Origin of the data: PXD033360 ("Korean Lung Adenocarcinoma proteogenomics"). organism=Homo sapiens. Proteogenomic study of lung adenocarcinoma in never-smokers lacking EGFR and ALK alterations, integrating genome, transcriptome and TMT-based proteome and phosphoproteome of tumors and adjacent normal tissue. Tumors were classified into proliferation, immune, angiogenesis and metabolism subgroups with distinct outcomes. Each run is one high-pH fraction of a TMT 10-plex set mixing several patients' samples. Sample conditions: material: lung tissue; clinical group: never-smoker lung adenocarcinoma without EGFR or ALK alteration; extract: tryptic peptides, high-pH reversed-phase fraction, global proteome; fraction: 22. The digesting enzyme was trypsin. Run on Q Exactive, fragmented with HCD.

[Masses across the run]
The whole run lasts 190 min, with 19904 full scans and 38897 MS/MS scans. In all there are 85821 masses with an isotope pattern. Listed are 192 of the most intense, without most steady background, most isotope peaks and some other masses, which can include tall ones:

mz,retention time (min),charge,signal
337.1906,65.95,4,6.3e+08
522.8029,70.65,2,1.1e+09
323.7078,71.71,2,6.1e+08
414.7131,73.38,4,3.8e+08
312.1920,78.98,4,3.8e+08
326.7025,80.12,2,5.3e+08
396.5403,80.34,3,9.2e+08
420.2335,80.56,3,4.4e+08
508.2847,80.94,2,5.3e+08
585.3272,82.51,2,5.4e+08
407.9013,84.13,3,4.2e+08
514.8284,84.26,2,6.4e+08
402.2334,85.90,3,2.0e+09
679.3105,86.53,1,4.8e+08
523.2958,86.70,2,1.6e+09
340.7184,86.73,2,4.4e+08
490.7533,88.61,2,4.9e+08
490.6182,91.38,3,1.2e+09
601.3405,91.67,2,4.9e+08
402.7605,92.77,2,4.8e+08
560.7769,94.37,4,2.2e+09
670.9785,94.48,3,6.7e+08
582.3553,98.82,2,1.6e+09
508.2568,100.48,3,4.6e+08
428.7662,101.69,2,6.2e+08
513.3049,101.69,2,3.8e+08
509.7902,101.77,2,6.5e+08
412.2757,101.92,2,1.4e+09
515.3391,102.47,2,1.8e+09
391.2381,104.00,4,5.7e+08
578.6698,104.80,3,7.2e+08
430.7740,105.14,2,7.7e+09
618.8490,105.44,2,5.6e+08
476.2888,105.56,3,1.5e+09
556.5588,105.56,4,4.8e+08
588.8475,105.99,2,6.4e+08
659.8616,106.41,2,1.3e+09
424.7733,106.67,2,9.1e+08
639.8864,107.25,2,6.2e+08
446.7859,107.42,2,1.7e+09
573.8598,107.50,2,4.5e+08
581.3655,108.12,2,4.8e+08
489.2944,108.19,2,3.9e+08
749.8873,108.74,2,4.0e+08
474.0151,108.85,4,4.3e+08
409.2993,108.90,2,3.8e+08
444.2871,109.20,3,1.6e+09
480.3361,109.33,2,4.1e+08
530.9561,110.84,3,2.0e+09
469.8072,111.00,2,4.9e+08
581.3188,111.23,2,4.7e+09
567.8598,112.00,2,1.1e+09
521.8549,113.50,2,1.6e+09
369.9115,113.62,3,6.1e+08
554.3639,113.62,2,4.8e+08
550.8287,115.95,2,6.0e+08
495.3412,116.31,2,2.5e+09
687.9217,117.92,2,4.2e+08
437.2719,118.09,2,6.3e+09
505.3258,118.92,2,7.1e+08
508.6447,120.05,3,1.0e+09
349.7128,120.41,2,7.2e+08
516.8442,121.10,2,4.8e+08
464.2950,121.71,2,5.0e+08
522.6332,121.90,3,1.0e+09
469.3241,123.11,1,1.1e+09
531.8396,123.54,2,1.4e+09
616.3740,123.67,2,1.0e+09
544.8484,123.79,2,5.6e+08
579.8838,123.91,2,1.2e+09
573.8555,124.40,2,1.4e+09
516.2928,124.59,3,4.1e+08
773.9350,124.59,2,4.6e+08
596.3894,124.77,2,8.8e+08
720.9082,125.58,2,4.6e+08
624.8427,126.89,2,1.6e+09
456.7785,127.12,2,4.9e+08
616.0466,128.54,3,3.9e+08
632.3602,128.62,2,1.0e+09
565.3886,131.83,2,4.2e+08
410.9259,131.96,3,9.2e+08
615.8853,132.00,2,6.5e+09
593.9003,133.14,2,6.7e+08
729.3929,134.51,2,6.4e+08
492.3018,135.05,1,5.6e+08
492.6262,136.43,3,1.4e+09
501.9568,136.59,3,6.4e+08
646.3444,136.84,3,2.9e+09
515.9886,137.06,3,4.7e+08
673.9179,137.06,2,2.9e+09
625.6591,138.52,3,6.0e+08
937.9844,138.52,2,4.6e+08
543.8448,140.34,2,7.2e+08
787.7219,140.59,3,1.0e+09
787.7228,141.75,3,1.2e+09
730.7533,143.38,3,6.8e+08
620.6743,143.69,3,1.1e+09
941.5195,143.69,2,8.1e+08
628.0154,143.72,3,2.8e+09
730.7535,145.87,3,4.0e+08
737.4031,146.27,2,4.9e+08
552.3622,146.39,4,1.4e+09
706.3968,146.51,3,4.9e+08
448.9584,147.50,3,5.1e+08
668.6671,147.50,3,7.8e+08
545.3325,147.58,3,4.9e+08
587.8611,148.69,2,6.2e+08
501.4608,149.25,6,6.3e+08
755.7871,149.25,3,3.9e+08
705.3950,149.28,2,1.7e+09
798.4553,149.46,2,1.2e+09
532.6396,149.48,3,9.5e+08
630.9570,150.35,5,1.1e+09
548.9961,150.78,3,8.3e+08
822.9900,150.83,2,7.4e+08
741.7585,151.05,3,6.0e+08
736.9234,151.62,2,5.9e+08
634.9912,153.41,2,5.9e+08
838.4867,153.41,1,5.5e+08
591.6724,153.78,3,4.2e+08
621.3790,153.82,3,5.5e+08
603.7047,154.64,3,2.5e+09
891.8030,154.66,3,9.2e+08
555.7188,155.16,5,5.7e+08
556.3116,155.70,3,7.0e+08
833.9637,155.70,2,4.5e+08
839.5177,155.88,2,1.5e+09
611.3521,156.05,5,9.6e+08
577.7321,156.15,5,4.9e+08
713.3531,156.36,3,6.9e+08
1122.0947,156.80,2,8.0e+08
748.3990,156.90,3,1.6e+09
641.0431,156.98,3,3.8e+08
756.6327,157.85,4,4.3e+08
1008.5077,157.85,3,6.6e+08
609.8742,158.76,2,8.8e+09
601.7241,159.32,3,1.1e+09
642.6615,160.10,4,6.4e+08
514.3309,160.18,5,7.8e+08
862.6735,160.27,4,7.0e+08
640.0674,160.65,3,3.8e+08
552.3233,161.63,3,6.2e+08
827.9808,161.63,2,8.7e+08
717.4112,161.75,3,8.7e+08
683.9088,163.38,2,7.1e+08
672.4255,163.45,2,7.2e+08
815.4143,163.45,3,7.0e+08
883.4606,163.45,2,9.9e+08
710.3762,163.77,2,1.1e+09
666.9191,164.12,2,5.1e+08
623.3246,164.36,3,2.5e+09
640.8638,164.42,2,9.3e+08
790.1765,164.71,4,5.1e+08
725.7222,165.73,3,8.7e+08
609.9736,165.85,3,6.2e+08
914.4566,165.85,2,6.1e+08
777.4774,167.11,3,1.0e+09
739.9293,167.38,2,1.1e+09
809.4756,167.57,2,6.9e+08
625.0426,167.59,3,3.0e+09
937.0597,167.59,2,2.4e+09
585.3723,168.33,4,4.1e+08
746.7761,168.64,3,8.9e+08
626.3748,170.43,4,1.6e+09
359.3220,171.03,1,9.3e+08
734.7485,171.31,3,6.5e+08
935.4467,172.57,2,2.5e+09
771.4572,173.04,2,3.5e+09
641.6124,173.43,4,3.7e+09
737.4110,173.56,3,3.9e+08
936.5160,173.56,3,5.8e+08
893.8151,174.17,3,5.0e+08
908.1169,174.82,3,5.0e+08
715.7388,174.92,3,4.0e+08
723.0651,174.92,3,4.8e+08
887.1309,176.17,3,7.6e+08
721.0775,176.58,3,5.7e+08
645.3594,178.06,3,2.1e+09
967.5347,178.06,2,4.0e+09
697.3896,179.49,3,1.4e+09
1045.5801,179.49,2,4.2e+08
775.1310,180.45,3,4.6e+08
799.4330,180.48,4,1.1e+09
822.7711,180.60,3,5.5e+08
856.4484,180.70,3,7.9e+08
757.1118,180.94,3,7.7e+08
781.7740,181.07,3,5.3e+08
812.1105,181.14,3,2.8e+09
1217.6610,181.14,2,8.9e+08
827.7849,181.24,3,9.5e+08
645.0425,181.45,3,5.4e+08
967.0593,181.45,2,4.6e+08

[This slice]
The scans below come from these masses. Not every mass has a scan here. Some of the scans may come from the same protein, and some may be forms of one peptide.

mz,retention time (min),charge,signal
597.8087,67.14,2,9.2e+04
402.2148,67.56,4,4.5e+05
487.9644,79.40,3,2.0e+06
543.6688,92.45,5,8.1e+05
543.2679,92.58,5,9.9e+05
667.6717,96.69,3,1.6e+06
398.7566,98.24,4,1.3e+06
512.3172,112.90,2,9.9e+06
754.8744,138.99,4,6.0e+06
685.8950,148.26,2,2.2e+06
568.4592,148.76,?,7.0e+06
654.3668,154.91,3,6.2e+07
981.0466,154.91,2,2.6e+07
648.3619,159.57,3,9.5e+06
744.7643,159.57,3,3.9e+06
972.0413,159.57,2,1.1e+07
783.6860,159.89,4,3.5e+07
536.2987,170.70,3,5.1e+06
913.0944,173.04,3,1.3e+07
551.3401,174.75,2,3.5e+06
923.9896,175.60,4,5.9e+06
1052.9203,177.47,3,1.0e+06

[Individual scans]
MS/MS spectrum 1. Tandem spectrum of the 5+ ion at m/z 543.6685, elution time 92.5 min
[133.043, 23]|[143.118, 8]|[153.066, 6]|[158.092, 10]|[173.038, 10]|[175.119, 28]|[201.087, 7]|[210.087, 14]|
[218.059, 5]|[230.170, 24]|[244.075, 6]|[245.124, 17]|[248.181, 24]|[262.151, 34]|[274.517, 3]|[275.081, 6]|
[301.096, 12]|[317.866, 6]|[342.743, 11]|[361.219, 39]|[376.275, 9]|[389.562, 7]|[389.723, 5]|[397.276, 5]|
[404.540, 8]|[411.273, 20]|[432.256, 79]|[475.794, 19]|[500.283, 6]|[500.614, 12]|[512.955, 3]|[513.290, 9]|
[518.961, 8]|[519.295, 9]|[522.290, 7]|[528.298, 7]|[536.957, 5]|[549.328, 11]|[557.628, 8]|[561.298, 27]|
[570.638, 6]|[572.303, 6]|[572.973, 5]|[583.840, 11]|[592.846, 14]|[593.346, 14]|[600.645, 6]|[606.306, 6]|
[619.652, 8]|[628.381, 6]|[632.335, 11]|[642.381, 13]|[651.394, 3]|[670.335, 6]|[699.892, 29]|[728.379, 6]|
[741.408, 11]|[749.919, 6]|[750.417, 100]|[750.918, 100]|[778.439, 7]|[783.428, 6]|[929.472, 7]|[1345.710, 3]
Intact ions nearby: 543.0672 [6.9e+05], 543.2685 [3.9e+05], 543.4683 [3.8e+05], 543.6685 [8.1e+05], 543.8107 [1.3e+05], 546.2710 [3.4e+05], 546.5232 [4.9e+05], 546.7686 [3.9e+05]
Best match: [TMT6plex]-PK[TMT6plex]HEFSVDM[Oxidation]TC[Carbamidomethyl]GGC[Carbamidomethyl]AEAVSR with an M+2 precursor [near certain]
From: Copper transport protein ATOX1 (ATOX1, O00244)
Fragment assignments:
- 133.043: imm(C(cam))
- 158.092: y1-NH3
- 175.119: y1
- 230.170: tag ion
- 245.124: y2-NH3
- 262.151: y2
- 274.517: b3+++
- 275.081: int. C[Carbamidomethyl]GG
- 342.743: b2++
- 361.219: y3
- 411.273: b3++
- 432.256: y4
- 475.794: b4++
- 549.328: b5++
- 561.298: y5
- 583.840: b6-H2O++
- 592.846: b6++
- 593.346: b6++ 13C
- 632.335: y6
- 642.381: b7++
- 699.892: b8++

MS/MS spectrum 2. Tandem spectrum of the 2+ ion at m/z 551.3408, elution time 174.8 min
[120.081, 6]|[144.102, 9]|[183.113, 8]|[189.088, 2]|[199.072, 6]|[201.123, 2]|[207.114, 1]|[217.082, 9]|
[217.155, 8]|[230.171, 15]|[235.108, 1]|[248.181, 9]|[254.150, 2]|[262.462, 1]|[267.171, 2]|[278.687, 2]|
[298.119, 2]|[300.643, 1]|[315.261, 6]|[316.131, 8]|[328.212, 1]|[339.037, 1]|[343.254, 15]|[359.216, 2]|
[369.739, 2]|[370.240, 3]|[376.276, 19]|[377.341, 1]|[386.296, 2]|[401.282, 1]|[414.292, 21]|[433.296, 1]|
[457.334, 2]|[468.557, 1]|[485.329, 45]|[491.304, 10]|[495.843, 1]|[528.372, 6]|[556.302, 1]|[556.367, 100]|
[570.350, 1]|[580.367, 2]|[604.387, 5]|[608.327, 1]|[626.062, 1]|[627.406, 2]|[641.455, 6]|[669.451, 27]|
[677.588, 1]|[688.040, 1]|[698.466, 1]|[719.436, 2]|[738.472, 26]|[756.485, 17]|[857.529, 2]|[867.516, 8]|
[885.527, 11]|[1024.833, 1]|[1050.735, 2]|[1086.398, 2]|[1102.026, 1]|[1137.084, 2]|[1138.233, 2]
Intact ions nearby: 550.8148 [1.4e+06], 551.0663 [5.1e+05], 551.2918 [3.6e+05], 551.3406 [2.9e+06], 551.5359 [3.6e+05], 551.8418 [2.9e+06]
Best match: [TMT6plex]-LAAAISEVV [near certain]
From: Calpastatin (CAST, P20810)
Fragment assignments:
- 183.113: int. IS-H2O
- 189.088: int. SE-CO
- 199.072: int. SE-H2O
- 201.123: int. IS
- 217.082: int. SE
- 217.155: y2
- 230.171: tag ion
- 315.261: a1
- 343.254: b1
- 386.296: a2
- 414.292: b2
- 457.334: a3
- 485.329: b3
- 528.372: a4
- 556.367: b4
- 641.455: a5
- 669.451: b5
- 738.472: b6-H2O
- 756.485: b6
- 857.529: a7
- 867.516: b7-H2O
- 885.527: b7

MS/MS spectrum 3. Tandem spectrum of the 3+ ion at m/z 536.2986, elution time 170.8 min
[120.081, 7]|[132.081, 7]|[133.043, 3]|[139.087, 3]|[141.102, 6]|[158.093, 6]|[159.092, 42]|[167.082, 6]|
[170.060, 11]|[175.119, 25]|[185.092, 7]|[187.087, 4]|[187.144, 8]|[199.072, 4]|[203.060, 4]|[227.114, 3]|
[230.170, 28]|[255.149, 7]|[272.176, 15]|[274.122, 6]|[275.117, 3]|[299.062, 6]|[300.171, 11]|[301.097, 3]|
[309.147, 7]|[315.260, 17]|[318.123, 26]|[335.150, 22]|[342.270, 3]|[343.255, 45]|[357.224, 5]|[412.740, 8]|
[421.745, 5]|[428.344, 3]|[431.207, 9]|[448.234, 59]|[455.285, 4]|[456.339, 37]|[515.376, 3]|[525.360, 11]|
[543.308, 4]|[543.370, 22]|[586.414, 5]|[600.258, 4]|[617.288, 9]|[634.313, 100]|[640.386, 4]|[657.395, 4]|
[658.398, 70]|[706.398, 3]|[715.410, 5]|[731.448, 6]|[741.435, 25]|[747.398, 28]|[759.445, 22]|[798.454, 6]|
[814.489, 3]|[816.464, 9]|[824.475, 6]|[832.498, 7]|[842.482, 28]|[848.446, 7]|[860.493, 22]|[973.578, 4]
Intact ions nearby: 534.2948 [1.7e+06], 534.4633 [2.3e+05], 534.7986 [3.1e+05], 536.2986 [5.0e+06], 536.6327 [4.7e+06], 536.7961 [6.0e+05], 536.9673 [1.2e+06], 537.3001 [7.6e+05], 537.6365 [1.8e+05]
Best match: [TMT6plex]-ILSDTTLWLC[Carbamidomethyl]R [near certain]
From: Pyridoxal-dependent decarboxylase domain-containing protein 1 (PDXDC1, Q6P996) (or a close relative)
Fragment assignments:
- 133.043: imm(C(cam))
- 158.093: y1-NH3
- 159.092: imm(W)
- 175.119: y1
- 230.170: tag ion
- 272.176: int. LW-CO
- 274.122: int. LC[Carbamidomethyl]
- 300.171: int. LW
- 309.147: y4-NH3++
- 315.260: a1
- 318.123: y2-NH3
- 335.150: y2
- 343.255: b1
- 428.344: a2
- 431.207: y3-NH3
- 448.234: y3
- 456.339: b2
- 515.376: a3
- 525.360: b3-H2O
- 543.370: b3
- 617.288: y4-NH3
- 634.313: y4
- 640.386: b4-H2O
- 658.398: b4
- 731.448: a5
- 741.435: b5-H2O
- 747.398: y5
- 759.445: b5
- 832.498: a6
- 842.482: b6-H2O
- 848.446: y6
- 860.493: b6
- 973.578: b7

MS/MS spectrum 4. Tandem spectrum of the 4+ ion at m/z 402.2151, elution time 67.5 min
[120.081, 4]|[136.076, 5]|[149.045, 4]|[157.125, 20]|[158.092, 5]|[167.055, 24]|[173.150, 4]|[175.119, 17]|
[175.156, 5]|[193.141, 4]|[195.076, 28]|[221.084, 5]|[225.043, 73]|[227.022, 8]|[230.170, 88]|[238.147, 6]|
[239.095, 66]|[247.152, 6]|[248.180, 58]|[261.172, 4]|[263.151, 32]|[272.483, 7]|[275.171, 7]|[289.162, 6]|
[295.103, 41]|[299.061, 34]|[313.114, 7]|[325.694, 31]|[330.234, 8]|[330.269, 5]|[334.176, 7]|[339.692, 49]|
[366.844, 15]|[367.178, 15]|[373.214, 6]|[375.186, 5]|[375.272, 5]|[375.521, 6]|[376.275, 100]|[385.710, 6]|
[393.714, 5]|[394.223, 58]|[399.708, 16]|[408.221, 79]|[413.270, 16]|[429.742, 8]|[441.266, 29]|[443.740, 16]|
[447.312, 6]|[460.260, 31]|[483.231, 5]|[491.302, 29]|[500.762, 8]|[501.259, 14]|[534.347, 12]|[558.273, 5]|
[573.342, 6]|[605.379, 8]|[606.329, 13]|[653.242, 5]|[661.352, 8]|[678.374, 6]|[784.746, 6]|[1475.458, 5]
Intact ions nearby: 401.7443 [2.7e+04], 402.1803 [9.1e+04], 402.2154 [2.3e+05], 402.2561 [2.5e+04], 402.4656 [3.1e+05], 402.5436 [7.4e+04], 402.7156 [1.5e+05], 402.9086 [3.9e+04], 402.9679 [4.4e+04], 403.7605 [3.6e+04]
Best match: [TMT6plex]-RYEHANDDK[TMT6plex] [near certain]
From: Pyridoxal-dependent decarboxylase domain-containing protein 1 (PDXDC1, Q6P996)
Fragment assignments:
- 136.076: imm(Y)
- 230.170: tag ion
- 272.483: b4+++
- 275.171: b2++
- 334.176: b6+++
- 339.692: b3++
- 376.275: y1
- 399.708: b4-NH3++
- 408.221: b4++
- 443.740: b5++
- 491.302: y2
- 500.762: b6++
- 558.273: b7++
- 606.329: y3
- 661.352: b3-NH3
- 678.374: b3

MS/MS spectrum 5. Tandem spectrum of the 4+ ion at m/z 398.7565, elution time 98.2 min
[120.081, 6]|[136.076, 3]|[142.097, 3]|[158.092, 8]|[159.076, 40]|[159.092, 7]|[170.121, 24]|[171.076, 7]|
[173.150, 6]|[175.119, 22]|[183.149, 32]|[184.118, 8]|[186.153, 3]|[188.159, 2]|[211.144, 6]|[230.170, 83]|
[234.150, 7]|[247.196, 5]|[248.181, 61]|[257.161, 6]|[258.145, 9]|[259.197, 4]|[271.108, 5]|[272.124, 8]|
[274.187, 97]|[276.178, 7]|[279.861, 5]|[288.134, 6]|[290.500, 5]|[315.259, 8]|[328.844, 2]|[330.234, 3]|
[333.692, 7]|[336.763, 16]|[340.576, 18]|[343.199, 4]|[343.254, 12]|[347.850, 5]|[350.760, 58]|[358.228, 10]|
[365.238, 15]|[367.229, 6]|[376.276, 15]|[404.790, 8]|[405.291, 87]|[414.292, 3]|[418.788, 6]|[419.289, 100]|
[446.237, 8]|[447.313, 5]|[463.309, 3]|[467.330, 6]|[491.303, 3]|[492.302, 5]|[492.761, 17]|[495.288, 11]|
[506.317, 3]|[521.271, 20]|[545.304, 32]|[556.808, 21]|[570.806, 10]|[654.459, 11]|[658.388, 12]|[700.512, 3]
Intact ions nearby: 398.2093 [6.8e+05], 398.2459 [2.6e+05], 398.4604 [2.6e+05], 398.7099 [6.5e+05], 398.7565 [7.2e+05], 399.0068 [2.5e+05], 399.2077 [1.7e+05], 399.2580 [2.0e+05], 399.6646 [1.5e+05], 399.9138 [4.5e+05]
Best match: [TMT6plex]-IK[TMT6plex]HPIVGDVR [near certain]
From: 5-phosphohydroxy-L-lysine phospho-lyase (PHYKPL, Q8IUZ5)
Fragment assignments:
- 158.092: y1-NH3
- 175.119: y1
- 230.170: tag ion
- 257.161: y2-NH3
- 272.124: int. VGD
- 274.187: y2
- 279.861: b3+++
- 315.259: a1
- 343.254: b1
- 350.760: b2++
- 419.289: b3++
- 446.237: y4
- 545.304: y5
- 658.388: y6
- 700.512: b2

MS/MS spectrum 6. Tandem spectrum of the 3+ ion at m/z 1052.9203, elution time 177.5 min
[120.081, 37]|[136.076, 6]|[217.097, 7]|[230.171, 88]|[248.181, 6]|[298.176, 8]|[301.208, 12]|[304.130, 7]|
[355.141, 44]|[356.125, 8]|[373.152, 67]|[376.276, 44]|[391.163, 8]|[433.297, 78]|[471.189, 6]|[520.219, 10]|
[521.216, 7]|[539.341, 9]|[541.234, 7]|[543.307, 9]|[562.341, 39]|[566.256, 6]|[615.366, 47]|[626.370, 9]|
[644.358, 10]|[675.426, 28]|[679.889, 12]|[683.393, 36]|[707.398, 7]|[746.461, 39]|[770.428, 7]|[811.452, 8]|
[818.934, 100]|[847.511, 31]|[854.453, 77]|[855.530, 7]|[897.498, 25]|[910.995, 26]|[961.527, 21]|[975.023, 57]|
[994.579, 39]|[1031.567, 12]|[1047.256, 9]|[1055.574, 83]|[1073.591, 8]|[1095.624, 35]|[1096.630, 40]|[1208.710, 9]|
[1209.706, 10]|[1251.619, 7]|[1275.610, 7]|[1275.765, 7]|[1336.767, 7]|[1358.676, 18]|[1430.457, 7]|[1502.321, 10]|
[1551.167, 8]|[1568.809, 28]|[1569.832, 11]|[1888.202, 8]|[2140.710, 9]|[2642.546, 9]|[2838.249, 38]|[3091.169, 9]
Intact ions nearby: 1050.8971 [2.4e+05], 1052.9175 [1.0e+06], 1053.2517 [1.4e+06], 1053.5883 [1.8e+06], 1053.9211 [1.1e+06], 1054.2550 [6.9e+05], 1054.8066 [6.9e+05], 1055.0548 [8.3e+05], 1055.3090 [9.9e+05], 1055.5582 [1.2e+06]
Best match: [TMT6plex]-ANQTLK[TMT6plex]DEYDALQITFTALEGK[TMT6plex] [near certain]
From: Autophagy-related protein 16-1 (ATG16L1, Q676U5)
Fragment assignments:
- 120.081: imm(F)
- 136.076: imm(Y)
- 230.171: tag ion
- 301.208: b1
- 376.276: y1
- 433.297: y2
- 543.307: b3
- 562.341: y3
- 615.366: b7++
- 644.358: b4
- 675.426: y4
- 679.889: b8++
- 746.461: y5
- 818.934: b10++
- 847.511: y6
- 854.453: b11++
- 910.995: b12++
- 975.023: b13++
- 994.579: y7
- 1031.567: b14++
- 1095.624: y8
- 1096.630: y8 13C
- 1208.710: y9
- 1209.706: y9 13C
- 1336.767: y10

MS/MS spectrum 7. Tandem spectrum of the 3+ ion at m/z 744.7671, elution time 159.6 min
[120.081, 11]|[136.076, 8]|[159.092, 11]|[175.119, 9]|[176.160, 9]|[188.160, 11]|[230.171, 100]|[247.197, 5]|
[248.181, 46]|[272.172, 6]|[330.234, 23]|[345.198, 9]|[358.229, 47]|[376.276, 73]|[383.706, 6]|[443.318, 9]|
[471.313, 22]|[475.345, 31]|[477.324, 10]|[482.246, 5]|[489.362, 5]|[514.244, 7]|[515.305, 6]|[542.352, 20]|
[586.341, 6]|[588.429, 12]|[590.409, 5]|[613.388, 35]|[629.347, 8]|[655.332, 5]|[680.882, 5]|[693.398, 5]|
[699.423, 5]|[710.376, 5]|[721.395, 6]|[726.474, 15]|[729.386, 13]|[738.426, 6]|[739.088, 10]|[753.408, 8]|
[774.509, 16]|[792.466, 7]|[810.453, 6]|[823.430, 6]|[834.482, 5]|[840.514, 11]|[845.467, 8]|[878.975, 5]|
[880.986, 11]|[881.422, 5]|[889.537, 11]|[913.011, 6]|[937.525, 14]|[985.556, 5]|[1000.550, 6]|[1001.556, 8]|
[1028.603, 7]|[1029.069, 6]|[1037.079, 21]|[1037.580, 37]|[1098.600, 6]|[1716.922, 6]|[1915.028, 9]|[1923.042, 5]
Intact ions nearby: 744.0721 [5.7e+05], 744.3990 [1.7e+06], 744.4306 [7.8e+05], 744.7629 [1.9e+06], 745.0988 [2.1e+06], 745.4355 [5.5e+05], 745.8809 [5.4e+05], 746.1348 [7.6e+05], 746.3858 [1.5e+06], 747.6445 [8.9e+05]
Best match: [TMT6plex]-QLAALNC[Carbamidomethyl]SVRDWIVK[TMT6plex] with an M+1 precursor [near certain]
From: Nuclear pore complex protein Nup50 (NUP50, Q9UKX7)
Fragment assignments:
- 159.092: imm(W)
- 230.171: tag ion
- 330.234: a1
- 358.229: b1
- 376.276: y1
- 443.318: a2
- 471.313: b2
- 475.345: y2
- 542.352: b3
- 588.429: y3
- 613.388: b4
- 726.474: b5
- 729.386: b11++
- 738.426: prec-H2O+++
- 753.408: y10++
- 774.509: y4
- 840.514: b6
- 845.467: y12++
- 878.975: b13++
- 880.986: y13++
- 889.537: y5
- 937.525: y14++
- 1000.550: b7
- 1001.556: b7 13C
- 1028.603: y6-NH3

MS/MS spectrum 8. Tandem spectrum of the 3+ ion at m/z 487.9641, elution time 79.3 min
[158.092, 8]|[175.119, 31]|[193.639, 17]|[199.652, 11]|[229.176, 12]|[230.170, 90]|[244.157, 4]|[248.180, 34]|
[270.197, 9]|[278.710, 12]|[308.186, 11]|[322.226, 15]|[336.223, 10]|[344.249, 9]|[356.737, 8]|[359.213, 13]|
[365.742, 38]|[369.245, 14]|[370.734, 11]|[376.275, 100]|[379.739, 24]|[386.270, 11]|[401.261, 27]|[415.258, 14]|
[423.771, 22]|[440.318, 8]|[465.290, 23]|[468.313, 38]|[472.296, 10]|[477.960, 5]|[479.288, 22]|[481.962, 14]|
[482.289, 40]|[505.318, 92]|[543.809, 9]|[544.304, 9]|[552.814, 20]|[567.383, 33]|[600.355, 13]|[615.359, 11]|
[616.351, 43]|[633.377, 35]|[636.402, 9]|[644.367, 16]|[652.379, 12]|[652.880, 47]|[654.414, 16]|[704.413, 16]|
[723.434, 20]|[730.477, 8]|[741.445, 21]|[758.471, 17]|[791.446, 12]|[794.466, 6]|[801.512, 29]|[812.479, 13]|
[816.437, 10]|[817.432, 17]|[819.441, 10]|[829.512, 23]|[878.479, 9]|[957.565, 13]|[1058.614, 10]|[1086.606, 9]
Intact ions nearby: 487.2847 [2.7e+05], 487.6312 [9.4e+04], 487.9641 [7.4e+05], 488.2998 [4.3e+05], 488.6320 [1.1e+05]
Best match: [TMT6plex]-RVVSSAQEK[TMT6plex] [near certain]
From: 5-phosphohydroxy-L-lysine phospho-lyase (PHYKPL, Q8IUZ5)
Fragment assignments:
- 193.639: b1++
- 230.170: tag ion
- 244.157: y2-H2O++
- 308.186: y3-H2O++
- 336.223: b4++
- 370.734: b5-H2O++
- 376.275: y1
- 379.739: b5++
- 386.270: b1
- 415.258: b6++
- 468.313: b2-NH3
- 479.288: b7++
- 481.962: prec-H2O+++
- 482.289: prec-NH3+++
- 505.318: y2
- 543.809: b8++
- 567.383: b3-NH3
- 616.351: y3-NH3
- 633.377: y3
- 654.414: b4-NH3
- 704.413: y4
- 730.477: a5
- 741.445: b5-NH3
- 758.471: b5
- 791.446: y5
- 801.512: a6
- 812.479: b6-NH3
- 829.512: b6
- 878.479: y6
- 957.565: b7
- 1058.614: a8
- 1086.606: b8

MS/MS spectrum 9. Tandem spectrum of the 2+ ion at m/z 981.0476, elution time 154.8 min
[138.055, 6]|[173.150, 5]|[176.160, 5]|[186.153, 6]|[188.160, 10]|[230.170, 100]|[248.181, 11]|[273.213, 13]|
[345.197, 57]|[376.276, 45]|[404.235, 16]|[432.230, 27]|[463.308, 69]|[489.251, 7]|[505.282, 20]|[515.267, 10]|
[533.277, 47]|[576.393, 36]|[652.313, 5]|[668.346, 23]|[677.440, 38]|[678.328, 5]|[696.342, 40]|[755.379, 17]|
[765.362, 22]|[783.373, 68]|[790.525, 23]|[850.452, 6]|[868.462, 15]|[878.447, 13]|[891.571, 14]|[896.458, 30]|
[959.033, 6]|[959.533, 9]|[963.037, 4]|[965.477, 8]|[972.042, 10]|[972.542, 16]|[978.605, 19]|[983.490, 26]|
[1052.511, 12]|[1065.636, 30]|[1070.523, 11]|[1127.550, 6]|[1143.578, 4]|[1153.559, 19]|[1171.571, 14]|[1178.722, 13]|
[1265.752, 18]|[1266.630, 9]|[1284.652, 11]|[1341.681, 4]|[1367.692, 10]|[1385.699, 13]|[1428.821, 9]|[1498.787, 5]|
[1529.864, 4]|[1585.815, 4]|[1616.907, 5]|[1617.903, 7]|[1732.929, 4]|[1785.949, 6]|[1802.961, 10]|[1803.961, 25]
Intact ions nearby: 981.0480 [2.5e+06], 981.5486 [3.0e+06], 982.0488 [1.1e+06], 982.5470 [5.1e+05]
Best match: [TMT6plex]-DSTYSLSSTLTLSK[TMT6plex] [near certain]
From: Immunoglobulin kappa constant (IGKC, P01834) (or a close relative)
Fragment assignments:
- 230.170: tag ion
- 345.197: b1
- 376.276: y1
- 404.235: a2
- 432.230: b2
- 463.308: y2
- 505.282: a3
- 515.267: b3-H2O
- 533.277: b3
- 576.393: y3
- 668.346: a4
- 677.440: y4
- 678.328: b4-H2O
- 696.342: b4
- 755.379: a5
- 765.362: b5-H2O
- 783.373: b5
- 790.525: y5
- 868.462: a6
- 878.447: b6-H2O
- 891.571: y6
- 896.458: b6
- 965.477: b7-H2O
- 972.042: prec-H2O++
- 972.542: prec-NH3++
- 978.605: y7
- 983.490: b7
- 1052.511: b8-H2O
- 1065.636: y8
- 1070.523: b8
- 1143.578: a9
- 1153.559: b9-H2O
- 1171.571: b9
- 1178.722: y9
- 1265.752: y10
- 1284.652: b10
- 1367.692: b11-H2O
- 1385.699: b11
- 1428.821: y11
- 1498.787: b12
- 1529.864: y12
- 1585.815: b13
- 1616.907: y13
- 1617.903: y13 13C

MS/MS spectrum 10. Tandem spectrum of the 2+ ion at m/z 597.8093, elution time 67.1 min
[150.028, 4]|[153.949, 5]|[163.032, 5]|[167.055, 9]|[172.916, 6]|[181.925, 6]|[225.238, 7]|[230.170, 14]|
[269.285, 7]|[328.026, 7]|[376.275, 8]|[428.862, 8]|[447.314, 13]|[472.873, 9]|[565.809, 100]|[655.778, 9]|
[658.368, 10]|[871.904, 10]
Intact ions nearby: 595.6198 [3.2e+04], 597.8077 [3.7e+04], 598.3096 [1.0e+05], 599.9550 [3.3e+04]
Best match: unknown

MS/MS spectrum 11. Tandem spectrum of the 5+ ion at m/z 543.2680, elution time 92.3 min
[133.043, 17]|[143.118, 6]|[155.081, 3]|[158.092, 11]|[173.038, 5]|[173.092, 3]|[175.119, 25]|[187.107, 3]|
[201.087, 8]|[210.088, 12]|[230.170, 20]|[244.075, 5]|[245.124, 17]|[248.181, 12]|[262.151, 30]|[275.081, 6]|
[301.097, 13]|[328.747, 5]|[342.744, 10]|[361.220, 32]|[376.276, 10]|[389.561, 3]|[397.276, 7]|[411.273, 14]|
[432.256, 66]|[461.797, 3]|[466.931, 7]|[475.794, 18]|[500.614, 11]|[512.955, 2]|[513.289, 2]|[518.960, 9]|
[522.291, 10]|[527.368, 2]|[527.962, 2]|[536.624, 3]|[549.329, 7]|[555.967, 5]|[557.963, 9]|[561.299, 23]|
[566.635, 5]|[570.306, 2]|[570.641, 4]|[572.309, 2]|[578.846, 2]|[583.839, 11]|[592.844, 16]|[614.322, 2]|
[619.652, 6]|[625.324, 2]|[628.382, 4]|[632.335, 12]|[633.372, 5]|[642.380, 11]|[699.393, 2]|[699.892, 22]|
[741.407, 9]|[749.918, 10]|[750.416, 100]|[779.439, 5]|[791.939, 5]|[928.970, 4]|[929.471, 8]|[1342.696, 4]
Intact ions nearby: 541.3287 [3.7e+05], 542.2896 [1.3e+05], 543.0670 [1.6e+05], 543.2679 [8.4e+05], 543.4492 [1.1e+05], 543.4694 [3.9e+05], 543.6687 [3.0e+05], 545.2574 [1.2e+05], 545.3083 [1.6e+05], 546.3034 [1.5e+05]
Best match: [TMT6plex]-PK[TMT6plex]HEFSVDM[Oxidation]TC[Carbamidomethyl]GGC[Carbamidomethyl]AEAVSR [very likely]
From: Copper transport protein ATOX1 (ATOX1, O00244)
Fragment assignments:
- 133.043: imm(C(cam))
- 158.092: y1-NH3
- 173.092: int. AE-CO
- 175.119: y1
- 187.107: int. SV
- 201.087: int. AE
- 230.170: tag ion
- 245.124: y2-NH3
- 262.151: y2
- 275.081: int. C[Carbamidomethyl]GG
- 342.744: b2++
- 361.220: y3
- 411.273: b3++
- 432.256: y4
- 466.931: b8+++
- 475.794: b4++
- 549.329: b5++
- 561.299: y5
- 583.839: b6-H2O++
- 592.844: b6++
- 614.322: y6-H2O
- 632.335: y6
- 633.372: b7-H2O++
- 642.380: b7++
- 699.892: b8++

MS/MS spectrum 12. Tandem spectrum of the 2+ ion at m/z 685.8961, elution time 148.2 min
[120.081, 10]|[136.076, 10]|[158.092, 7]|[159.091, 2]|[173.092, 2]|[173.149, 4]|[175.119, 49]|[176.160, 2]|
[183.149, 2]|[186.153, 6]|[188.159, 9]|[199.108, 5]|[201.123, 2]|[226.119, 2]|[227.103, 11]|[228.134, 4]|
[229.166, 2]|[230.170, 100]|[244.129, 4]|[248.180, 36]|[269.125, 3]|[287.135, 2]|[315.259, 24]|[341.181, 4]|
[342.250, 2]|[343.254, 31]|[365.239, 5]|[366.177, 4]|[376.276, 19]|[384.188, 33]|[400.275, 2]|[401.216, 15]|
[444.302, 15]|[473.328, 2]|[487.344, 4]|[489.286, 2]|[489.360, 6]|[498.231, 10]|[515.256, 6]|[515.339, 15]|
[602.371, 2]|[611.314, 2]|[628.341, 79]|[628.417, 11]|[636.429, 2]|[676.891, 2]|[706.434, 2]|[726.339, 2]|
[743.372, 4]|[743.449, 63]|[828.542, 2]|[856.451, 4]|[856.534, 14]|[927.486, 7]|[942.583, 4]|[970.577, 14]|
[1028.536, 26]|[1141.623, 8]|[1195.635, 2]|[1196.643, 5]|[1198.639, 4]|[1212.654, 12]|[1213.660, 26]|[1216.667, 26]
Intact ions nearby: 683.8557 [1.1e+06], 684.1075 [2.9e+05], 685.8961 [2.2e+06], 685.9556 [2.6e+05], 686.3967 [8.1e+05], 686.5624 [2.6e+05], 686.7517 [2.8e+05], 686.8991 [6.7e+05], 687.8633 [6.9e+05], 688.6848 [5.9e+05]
Best match: [TMT6plex]-ITALDLNPER [near certain]
From: Autophagy-related protein 16-1 (ATG16L1, Q676U5)
Fragment assignments:
- 158.092: y1-NH3
- 173.092: int. TA
- 175.119: y1
- 199.108: int. PE-CO
- 227.103: int. PE
- 228.134: int. LN
- 230.170: tag ion
- 287.135: y2-NH3
- 315.259: a1
- 343.254: b1
- 384.188: y3-NH3
- 401.216: y3
- 444.302: b2
- 487.344: a3
- 498.231: y4-NH3
- 515.256: y4
- 515.339: b3
- 611.314: y5-NH3
- 628.341: y5
- 628.417: b4
- 676.891: prec-H2O++
- 726.339: y6-NH3
- 743.372: y6
- 743.449: b5
- 828.542: a6
- 856.451: y7
- 856.534: b6
- 927.486: y8
- 942.583: a7
- 970.577: b7
- 1028.536: y9

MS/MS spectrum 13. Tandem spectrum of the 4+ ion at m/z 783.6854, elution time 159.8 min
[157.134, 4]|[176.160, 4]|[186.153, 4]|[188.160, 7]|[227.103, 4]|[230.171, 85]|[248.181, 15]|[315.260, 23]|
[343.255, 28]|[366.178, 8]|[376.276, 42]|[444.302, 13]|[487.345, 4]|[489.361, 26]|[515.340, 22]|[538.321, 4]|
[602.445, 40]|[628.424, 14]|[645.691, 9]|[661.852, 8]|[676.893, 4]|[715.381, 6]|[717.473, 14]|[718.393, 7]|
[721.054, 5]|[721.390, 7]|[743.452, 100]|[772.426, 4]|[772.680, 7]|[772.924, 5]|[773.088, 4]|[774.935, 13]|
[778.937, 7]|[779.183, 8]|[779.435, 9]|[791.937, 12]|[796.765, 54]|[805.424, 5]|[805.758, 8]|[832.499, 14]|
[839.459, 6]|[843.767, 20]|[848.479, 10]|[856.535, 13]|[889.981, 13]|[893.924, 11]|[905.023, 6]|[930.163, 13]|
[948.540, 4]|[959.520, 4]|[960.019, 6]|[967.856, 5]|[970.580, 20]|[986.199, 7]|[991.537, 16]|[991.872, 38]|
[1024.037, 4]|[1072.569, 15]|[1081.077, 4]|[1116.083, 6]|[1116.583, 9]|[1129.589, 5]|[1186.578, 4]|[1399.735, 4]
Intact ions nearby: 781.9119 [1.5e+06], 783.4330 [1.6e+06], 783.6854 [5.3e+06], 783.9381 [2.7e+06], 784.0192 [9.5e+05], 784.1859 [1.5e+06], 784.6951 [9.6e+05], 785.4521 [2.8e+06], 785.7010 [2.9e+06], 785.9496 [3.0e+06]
Best match: [TMT6plex]-ITALDLNPERTELLSC[Carbamidomethyl]SRDDLLK[TMT6plex] with an M+1 precursor [near certain]
From: Autophagy-related protein 16-1 (ATG16L1, Q676U5)
Fragment assignments:
- 227.103: int. PE
- 230.171: tag ion
- 315.260: a1
- 343.255: b1
- 376.276: y1
- 444.302: b2
- 487.345: a3
- 489.361: y2
- 515.340: b3
- 538.321: y7++
- 602.445: y3
- 628.424: b4
- 645.691: y14+++
- 661.852: y9++
- 676.893: b10++
- 717.473: y4
- 718.393: y10++
- 721.054: y16+++
- 721.390: y16+++ 13C
- 743.452: b5
- 774.935: y11++
- 778.937: prec-H2O++++
- 779.183: prec-NH3++++
- 779.435: prec-NH3++++ 13C
- 791.937: b12++
- 796.765: y18+++
- 805.424: b19+++
- 805.758: b19+++ 13C
- 832.499: y5
- 839.459: y12++
- 843.767: b20+++
- 848.479: b13++
- 856.535: b6
- 889.981: y13++
- 905.023: b14++
- 930.163: y22+++
- 948.540: b15++
- 959.520: y14-NH3++
- 960.019: y14-NH3++ 13C
- 970.580: b7
- 1024.037: y15-NH3++
- 1072.569: y16-NH3++
- 1081.077: y16++
- 1129.589: y17-NH3++

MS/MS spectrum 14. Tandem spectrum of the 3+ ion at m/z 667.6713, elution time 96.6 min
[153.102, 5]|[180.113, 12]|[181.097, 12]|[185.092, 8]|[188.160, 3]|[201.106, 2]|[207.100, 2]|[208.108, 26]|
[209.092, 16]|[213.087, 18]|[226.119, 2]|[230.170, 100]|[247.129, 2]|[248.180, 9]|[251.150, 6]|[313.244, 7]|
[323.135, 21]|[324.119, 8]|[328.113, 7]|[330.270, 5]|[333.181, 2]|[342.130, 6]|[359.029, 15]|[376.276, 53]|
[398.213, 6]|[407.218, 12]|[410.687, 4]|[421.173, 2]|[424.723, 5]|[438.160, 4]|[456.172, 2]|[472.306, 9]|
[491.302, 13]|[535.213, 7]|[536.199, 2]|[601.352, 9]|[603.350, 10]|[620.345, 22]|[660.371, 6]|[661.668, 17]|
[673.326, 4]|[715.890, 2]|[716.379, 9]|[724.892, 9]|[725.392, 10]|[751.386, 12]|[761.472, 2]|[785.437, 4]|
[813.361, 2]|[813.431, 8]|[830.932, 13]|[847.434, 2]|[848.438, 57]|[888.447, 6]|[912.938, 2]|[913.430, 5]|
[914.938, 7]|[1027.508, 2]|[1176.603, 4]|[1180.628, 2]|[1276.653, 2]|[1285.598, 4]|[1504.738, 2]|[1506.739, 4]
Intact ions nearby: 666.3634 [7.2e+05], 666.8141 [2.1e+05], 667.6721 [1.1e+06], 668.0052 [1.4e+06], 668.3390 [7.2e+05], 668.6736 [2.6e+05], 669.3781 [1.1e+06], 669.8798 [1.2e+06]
Best match: QPDPDENK[TMT6plex]PMEDK[TMT6plex] [near certain]
From: Calpastatin (CAST, P20810)
Fragment assignments:
- 185.092: int. PD-CO
- 208.108: b2-H2O
- 209.092: b2-NH3
- 213.087: int. PD
- 226.119: b2
- 230.170: tag ion
- 323.135: b3-H2O
- 324.119: b3-NH3
- 328.113: int. DPD
- 342.130: int. PDE
- 376.276: y1
- 421.173: b4-NH3
- 424.723: y5++
- 456.172: int. PDEN
- 472.306: int. NK[TMT6plex]
- 491.302: y2
- 535.213: b5-H2O
- 536.199: b5-NH3
- 601.352: int. ENK[TMT6plex]
- 603.350: y6++
- 620.345: y3
- 660.371: y7++
- 661.668: prec-H2O+++
- 715.890: y8-H2O++
- 716.379: y8-NH3++
- 724.892: y8++
- 725.392: y8++ 13C
- 751.386: y4
- 813.361: b12++
- 813.431: int. PDENK[TMT6plex]
- 830.932: y10++
- 848.438: y5
- 888.447: y11++

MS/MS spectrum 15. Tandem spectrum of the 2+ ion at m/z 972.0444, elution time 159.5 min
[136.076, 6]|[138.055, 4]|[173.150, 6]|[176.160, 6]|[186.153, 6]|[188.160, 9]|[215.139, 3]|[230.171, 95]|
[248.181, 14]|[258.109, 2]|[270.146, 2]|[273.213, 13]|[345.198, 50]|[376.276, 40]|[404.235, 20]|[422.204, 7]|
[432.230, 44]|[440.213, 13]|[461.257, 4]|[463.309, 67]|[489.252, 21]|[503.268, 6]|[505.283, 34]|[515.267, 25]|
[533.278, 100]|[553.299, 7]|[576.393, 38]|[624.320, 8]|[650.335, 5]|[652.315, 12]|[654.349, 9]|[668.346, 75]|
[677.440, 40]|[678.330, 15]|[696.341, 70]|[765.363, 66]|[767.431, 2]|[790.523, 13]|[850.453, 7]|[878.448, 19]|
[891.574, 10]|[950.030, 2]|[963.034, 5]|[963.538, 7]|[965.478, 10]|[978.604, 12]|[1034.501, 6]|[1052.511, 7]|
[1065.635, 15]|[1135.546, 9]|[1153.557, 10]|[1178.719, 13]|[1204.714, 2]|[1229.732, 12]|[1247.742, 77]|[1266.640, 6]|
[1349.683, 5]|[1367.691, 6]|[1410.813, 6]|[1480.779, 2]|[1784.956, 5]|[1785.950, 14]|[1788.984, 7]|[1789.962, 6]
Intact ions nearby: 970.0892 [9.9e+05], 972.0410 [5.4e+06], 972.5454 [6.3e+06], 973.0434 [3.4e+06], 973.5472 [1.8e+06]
Compared with scan 9, this peptide measures about 18.01 Da lighter. Recurring here: that scan's y2, y3, y4, y5, y6, y7, y8 and y9. Moved by the same mass: scan 9's b5 to 765.363, b6 to 878.448, b7 to 965.478, b8 to 1052.511, b9 to 1153.557.
Best match: [TMT6plex]-DSTYS[Dehydrated]LSSTLTLSK[TMT6plex] [very likely]
From: Immunoglobulin kappa constant (IGKC, P01834) (or a close relative)
Fragment assignments:
- 136.076: imm(Y)
- 215.139: int. TL
- 230.171: tag ion
- 270.146: int. S[Dehydrated]LS
- 345.198: b1
- 376.276: y1
- 404.235: a2
- 432.230: b2
- 463.309: y2
- 505.283: a3
- 515.267: b3-H2O
- 533.278: b3
- 576.393: y3
- 668.346: a4
- 677.440: y4
- 678.330: b4-H2O
- 696.341: b4
- 765.363: b5
- 790.523: y5
- 850.453: a6
- 878.448: b6
- 891.574: y6
- 963.034: prec-H2O++
- 963.538: prec-H2O++ 13C
- 965.478: b7
- 978.604: y7
- 1034.501: b8-H2O
- 1052.511: b8
- 1065.635: y8
- 1135.546: b9-H2O
- 1153.557: b9
- 1178.719: y9
- 1229.732: y10-H2O
- 1247.742: y10
- 1266.640: b10
- 1349.683: b11-H2O
- 1367.691: b11
- 1410.813: y11
- 1480.779: b12

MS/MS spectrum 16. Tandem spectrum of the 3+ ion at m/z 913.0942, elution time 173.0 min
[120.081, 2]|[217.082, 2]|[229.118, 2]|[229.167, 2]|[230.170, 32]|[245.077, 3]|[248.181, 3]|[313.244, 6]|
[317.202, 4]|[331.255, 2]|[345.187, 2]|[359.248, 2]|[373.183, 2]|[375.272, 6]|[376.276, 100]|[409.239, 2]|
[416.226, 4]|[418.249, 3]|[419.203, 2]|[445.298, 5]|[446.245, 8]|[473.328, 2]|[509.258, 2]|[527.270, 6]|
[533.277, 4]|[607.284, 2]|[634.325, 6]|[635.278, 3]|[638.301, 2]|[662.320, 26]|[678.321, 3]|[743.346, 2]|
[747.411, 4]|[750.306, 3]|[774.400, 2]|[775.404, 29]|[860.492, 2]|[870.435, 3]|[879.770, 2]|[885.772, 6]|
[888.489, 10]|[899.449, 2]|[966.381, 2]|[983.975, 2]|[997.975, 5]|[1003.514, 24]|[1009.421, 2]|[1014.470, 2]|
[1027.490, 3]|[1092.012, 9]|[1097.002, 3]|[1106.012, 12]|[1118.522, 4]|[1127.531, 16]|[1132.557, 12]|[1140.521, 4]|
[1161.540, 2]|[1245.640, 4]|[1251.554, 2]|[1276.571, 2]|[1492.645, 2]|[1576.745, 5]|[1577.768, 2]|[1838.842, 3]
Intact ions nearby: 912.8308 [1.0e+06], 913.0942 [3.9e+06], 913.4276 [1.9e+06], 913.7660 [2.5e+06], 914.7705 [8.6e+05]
Best match: [TMT6plex]-SESELIDELSEDFDRSEC[Trioxidation]K[TMT6plex] [very likely]
From: Calpastatin (CAST, P20810)
Fragment assignments:
- 120.081: imm(F)
- 217.082: int. ES
- 229.118: int. ID
- 230.170: tag ion
- 245.077: int. DE
- 317.202: b1
- 359.248: y1-NH3
- 373.183: int. RSE
- 376.276: y1
- 418.249: a2
- 419.203: int. FDR
- 446.245: b2
- 509.258: y2-H2O
- 527.270: y2
- 533.277: b3
- 634.325: a4
- 638.301: y3-H2O
- 662.320: b4
- 743.346: y4
- 747.411: a5
- 775.404: b5
- 860.492: a6
- 888.489: b6
- 899.449: y5
- 997.975: b15++
- 1003.514: b7
- 1014.470: y6
- 1097.002: b17-H2O++
- 1106.012: b17++
- 1132.557: b8
- 1161.540: y7
- 1245.640: b9
- 1276.571: y8
- 1492.645: y10
- 1576.745: b12
- 1838.842: b14

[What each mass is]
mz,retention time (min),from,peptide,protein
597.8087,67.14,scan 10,unlabelled,-
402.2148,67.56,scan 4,[TMT6plex]-RYEHANDDK[TMT6plex],PDXDC1
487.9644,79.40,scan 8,[TMT6plex]-RVVSSAQEK[TMT6plex],PHYKPL
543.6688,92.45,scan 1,[TMT6plex]-PK[TMT6plex]HEFSVDM[Oxidation]TC[Carbamidomethyl]GGC[Carbamidomethyl]AEAVSR with an M+2 precursor,ATOX1
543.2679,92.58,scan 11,[TMT6plex]-PK[TMT6plex]HEFSVDM[Oxidation]TC[Carbamidomethyl]GGC[Carbamidomethyl]AEAVSR,ATOX1
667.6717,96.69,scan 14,QPDPDENK[TMT6plex]PMEDK[TMT6plex],CAST
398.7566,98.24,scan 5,[TMT6plex]-IK[TMT6plex]HPIVGDVR,PHYKPL
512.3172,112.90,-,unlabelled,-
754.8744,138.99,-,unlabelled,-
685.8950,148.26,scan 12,[TMT6plex]-ITALDLNPER,ATG16L1
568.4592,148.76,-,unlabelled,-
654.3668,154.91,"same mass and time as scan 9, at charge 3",[TMT6plex]-DSTYSLSSTLTLSK[TMT6plex],IGKC (or a close relative)
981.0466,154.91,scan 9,[TMT6plex]-DSTYSLSSTLTLSK[TMT6plex],IGKC (or a close relative)
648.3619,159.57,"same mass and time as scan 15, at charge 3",[TMT6plex]-DSTYS[Dehydrated]LSSTLTLSK[TMT6plex],IGKC (or a close relative)
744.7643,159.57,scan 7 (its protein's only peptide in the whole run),[TMT6plex]-QLAALNC[Carbamidomethyl]SVRDWIVK[TMT6plex] with an M+1 precursor,NUP50 (rests on one peptide)
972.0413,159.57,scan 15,[TMT6plex]-DSTYS[Dehydrated]LSSTLTLSK[TMT6plex],IGKC (or a close relative)
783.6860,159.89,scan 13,[TMT6plex]-ITALDLNPERTELLSC[Carbamidomethyl]SRDDLLK[TMT6plex] with an M+1 precursor,ATG16L1
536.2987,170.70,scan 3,[TMT6plex]-ILSDTTLWLC[Carbamidomethyl]R,PDXDC1 (or a close relative)
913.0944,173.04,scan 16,[TMT6plex]-SESELIDELSEDFDRSEC[Trioxidation]K[TMT6plex],CAST
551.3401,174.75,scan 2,[TMT6plex]-LAAAISEVV,CAST
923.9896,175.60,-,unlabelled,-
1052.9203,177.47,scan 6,[TMT6plex]-ANQTLK[TMT6plex]DEYDALQITFTALEGK[TMT6plex],ATG16L1

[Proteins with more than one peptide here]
- Scans 2, 14 and 16: 3 peptides of Calpastatin (CAST, P20810). These scans cover residues 364-382, 535-543 and 582-594 of its 708 residues.
- Scans 3 and 4: 2 peptides of Pyridoxal-dependent decarboxylase domain-containing protein 1 (PDXDC1, Q6P996). These scans cover residues 117-127 and 524-532 of its 788 residues. 1 of the peptides could also come from a close relative.
- Scans 5 and 8: 2 peptides of 5-phosphohydroxy-L-lysine phospho-lyase (PHYKPL, Q8IUZ5). These scans cover residues 195-203 and 352-361 of its 450 residues.
- Scans 6, 12 and 13: 3 peptides of Autophagy-related protein 16-1 (ATG16L1, Q676U5). These scans cover residues 158-179 and 491-513 of its 607 residues.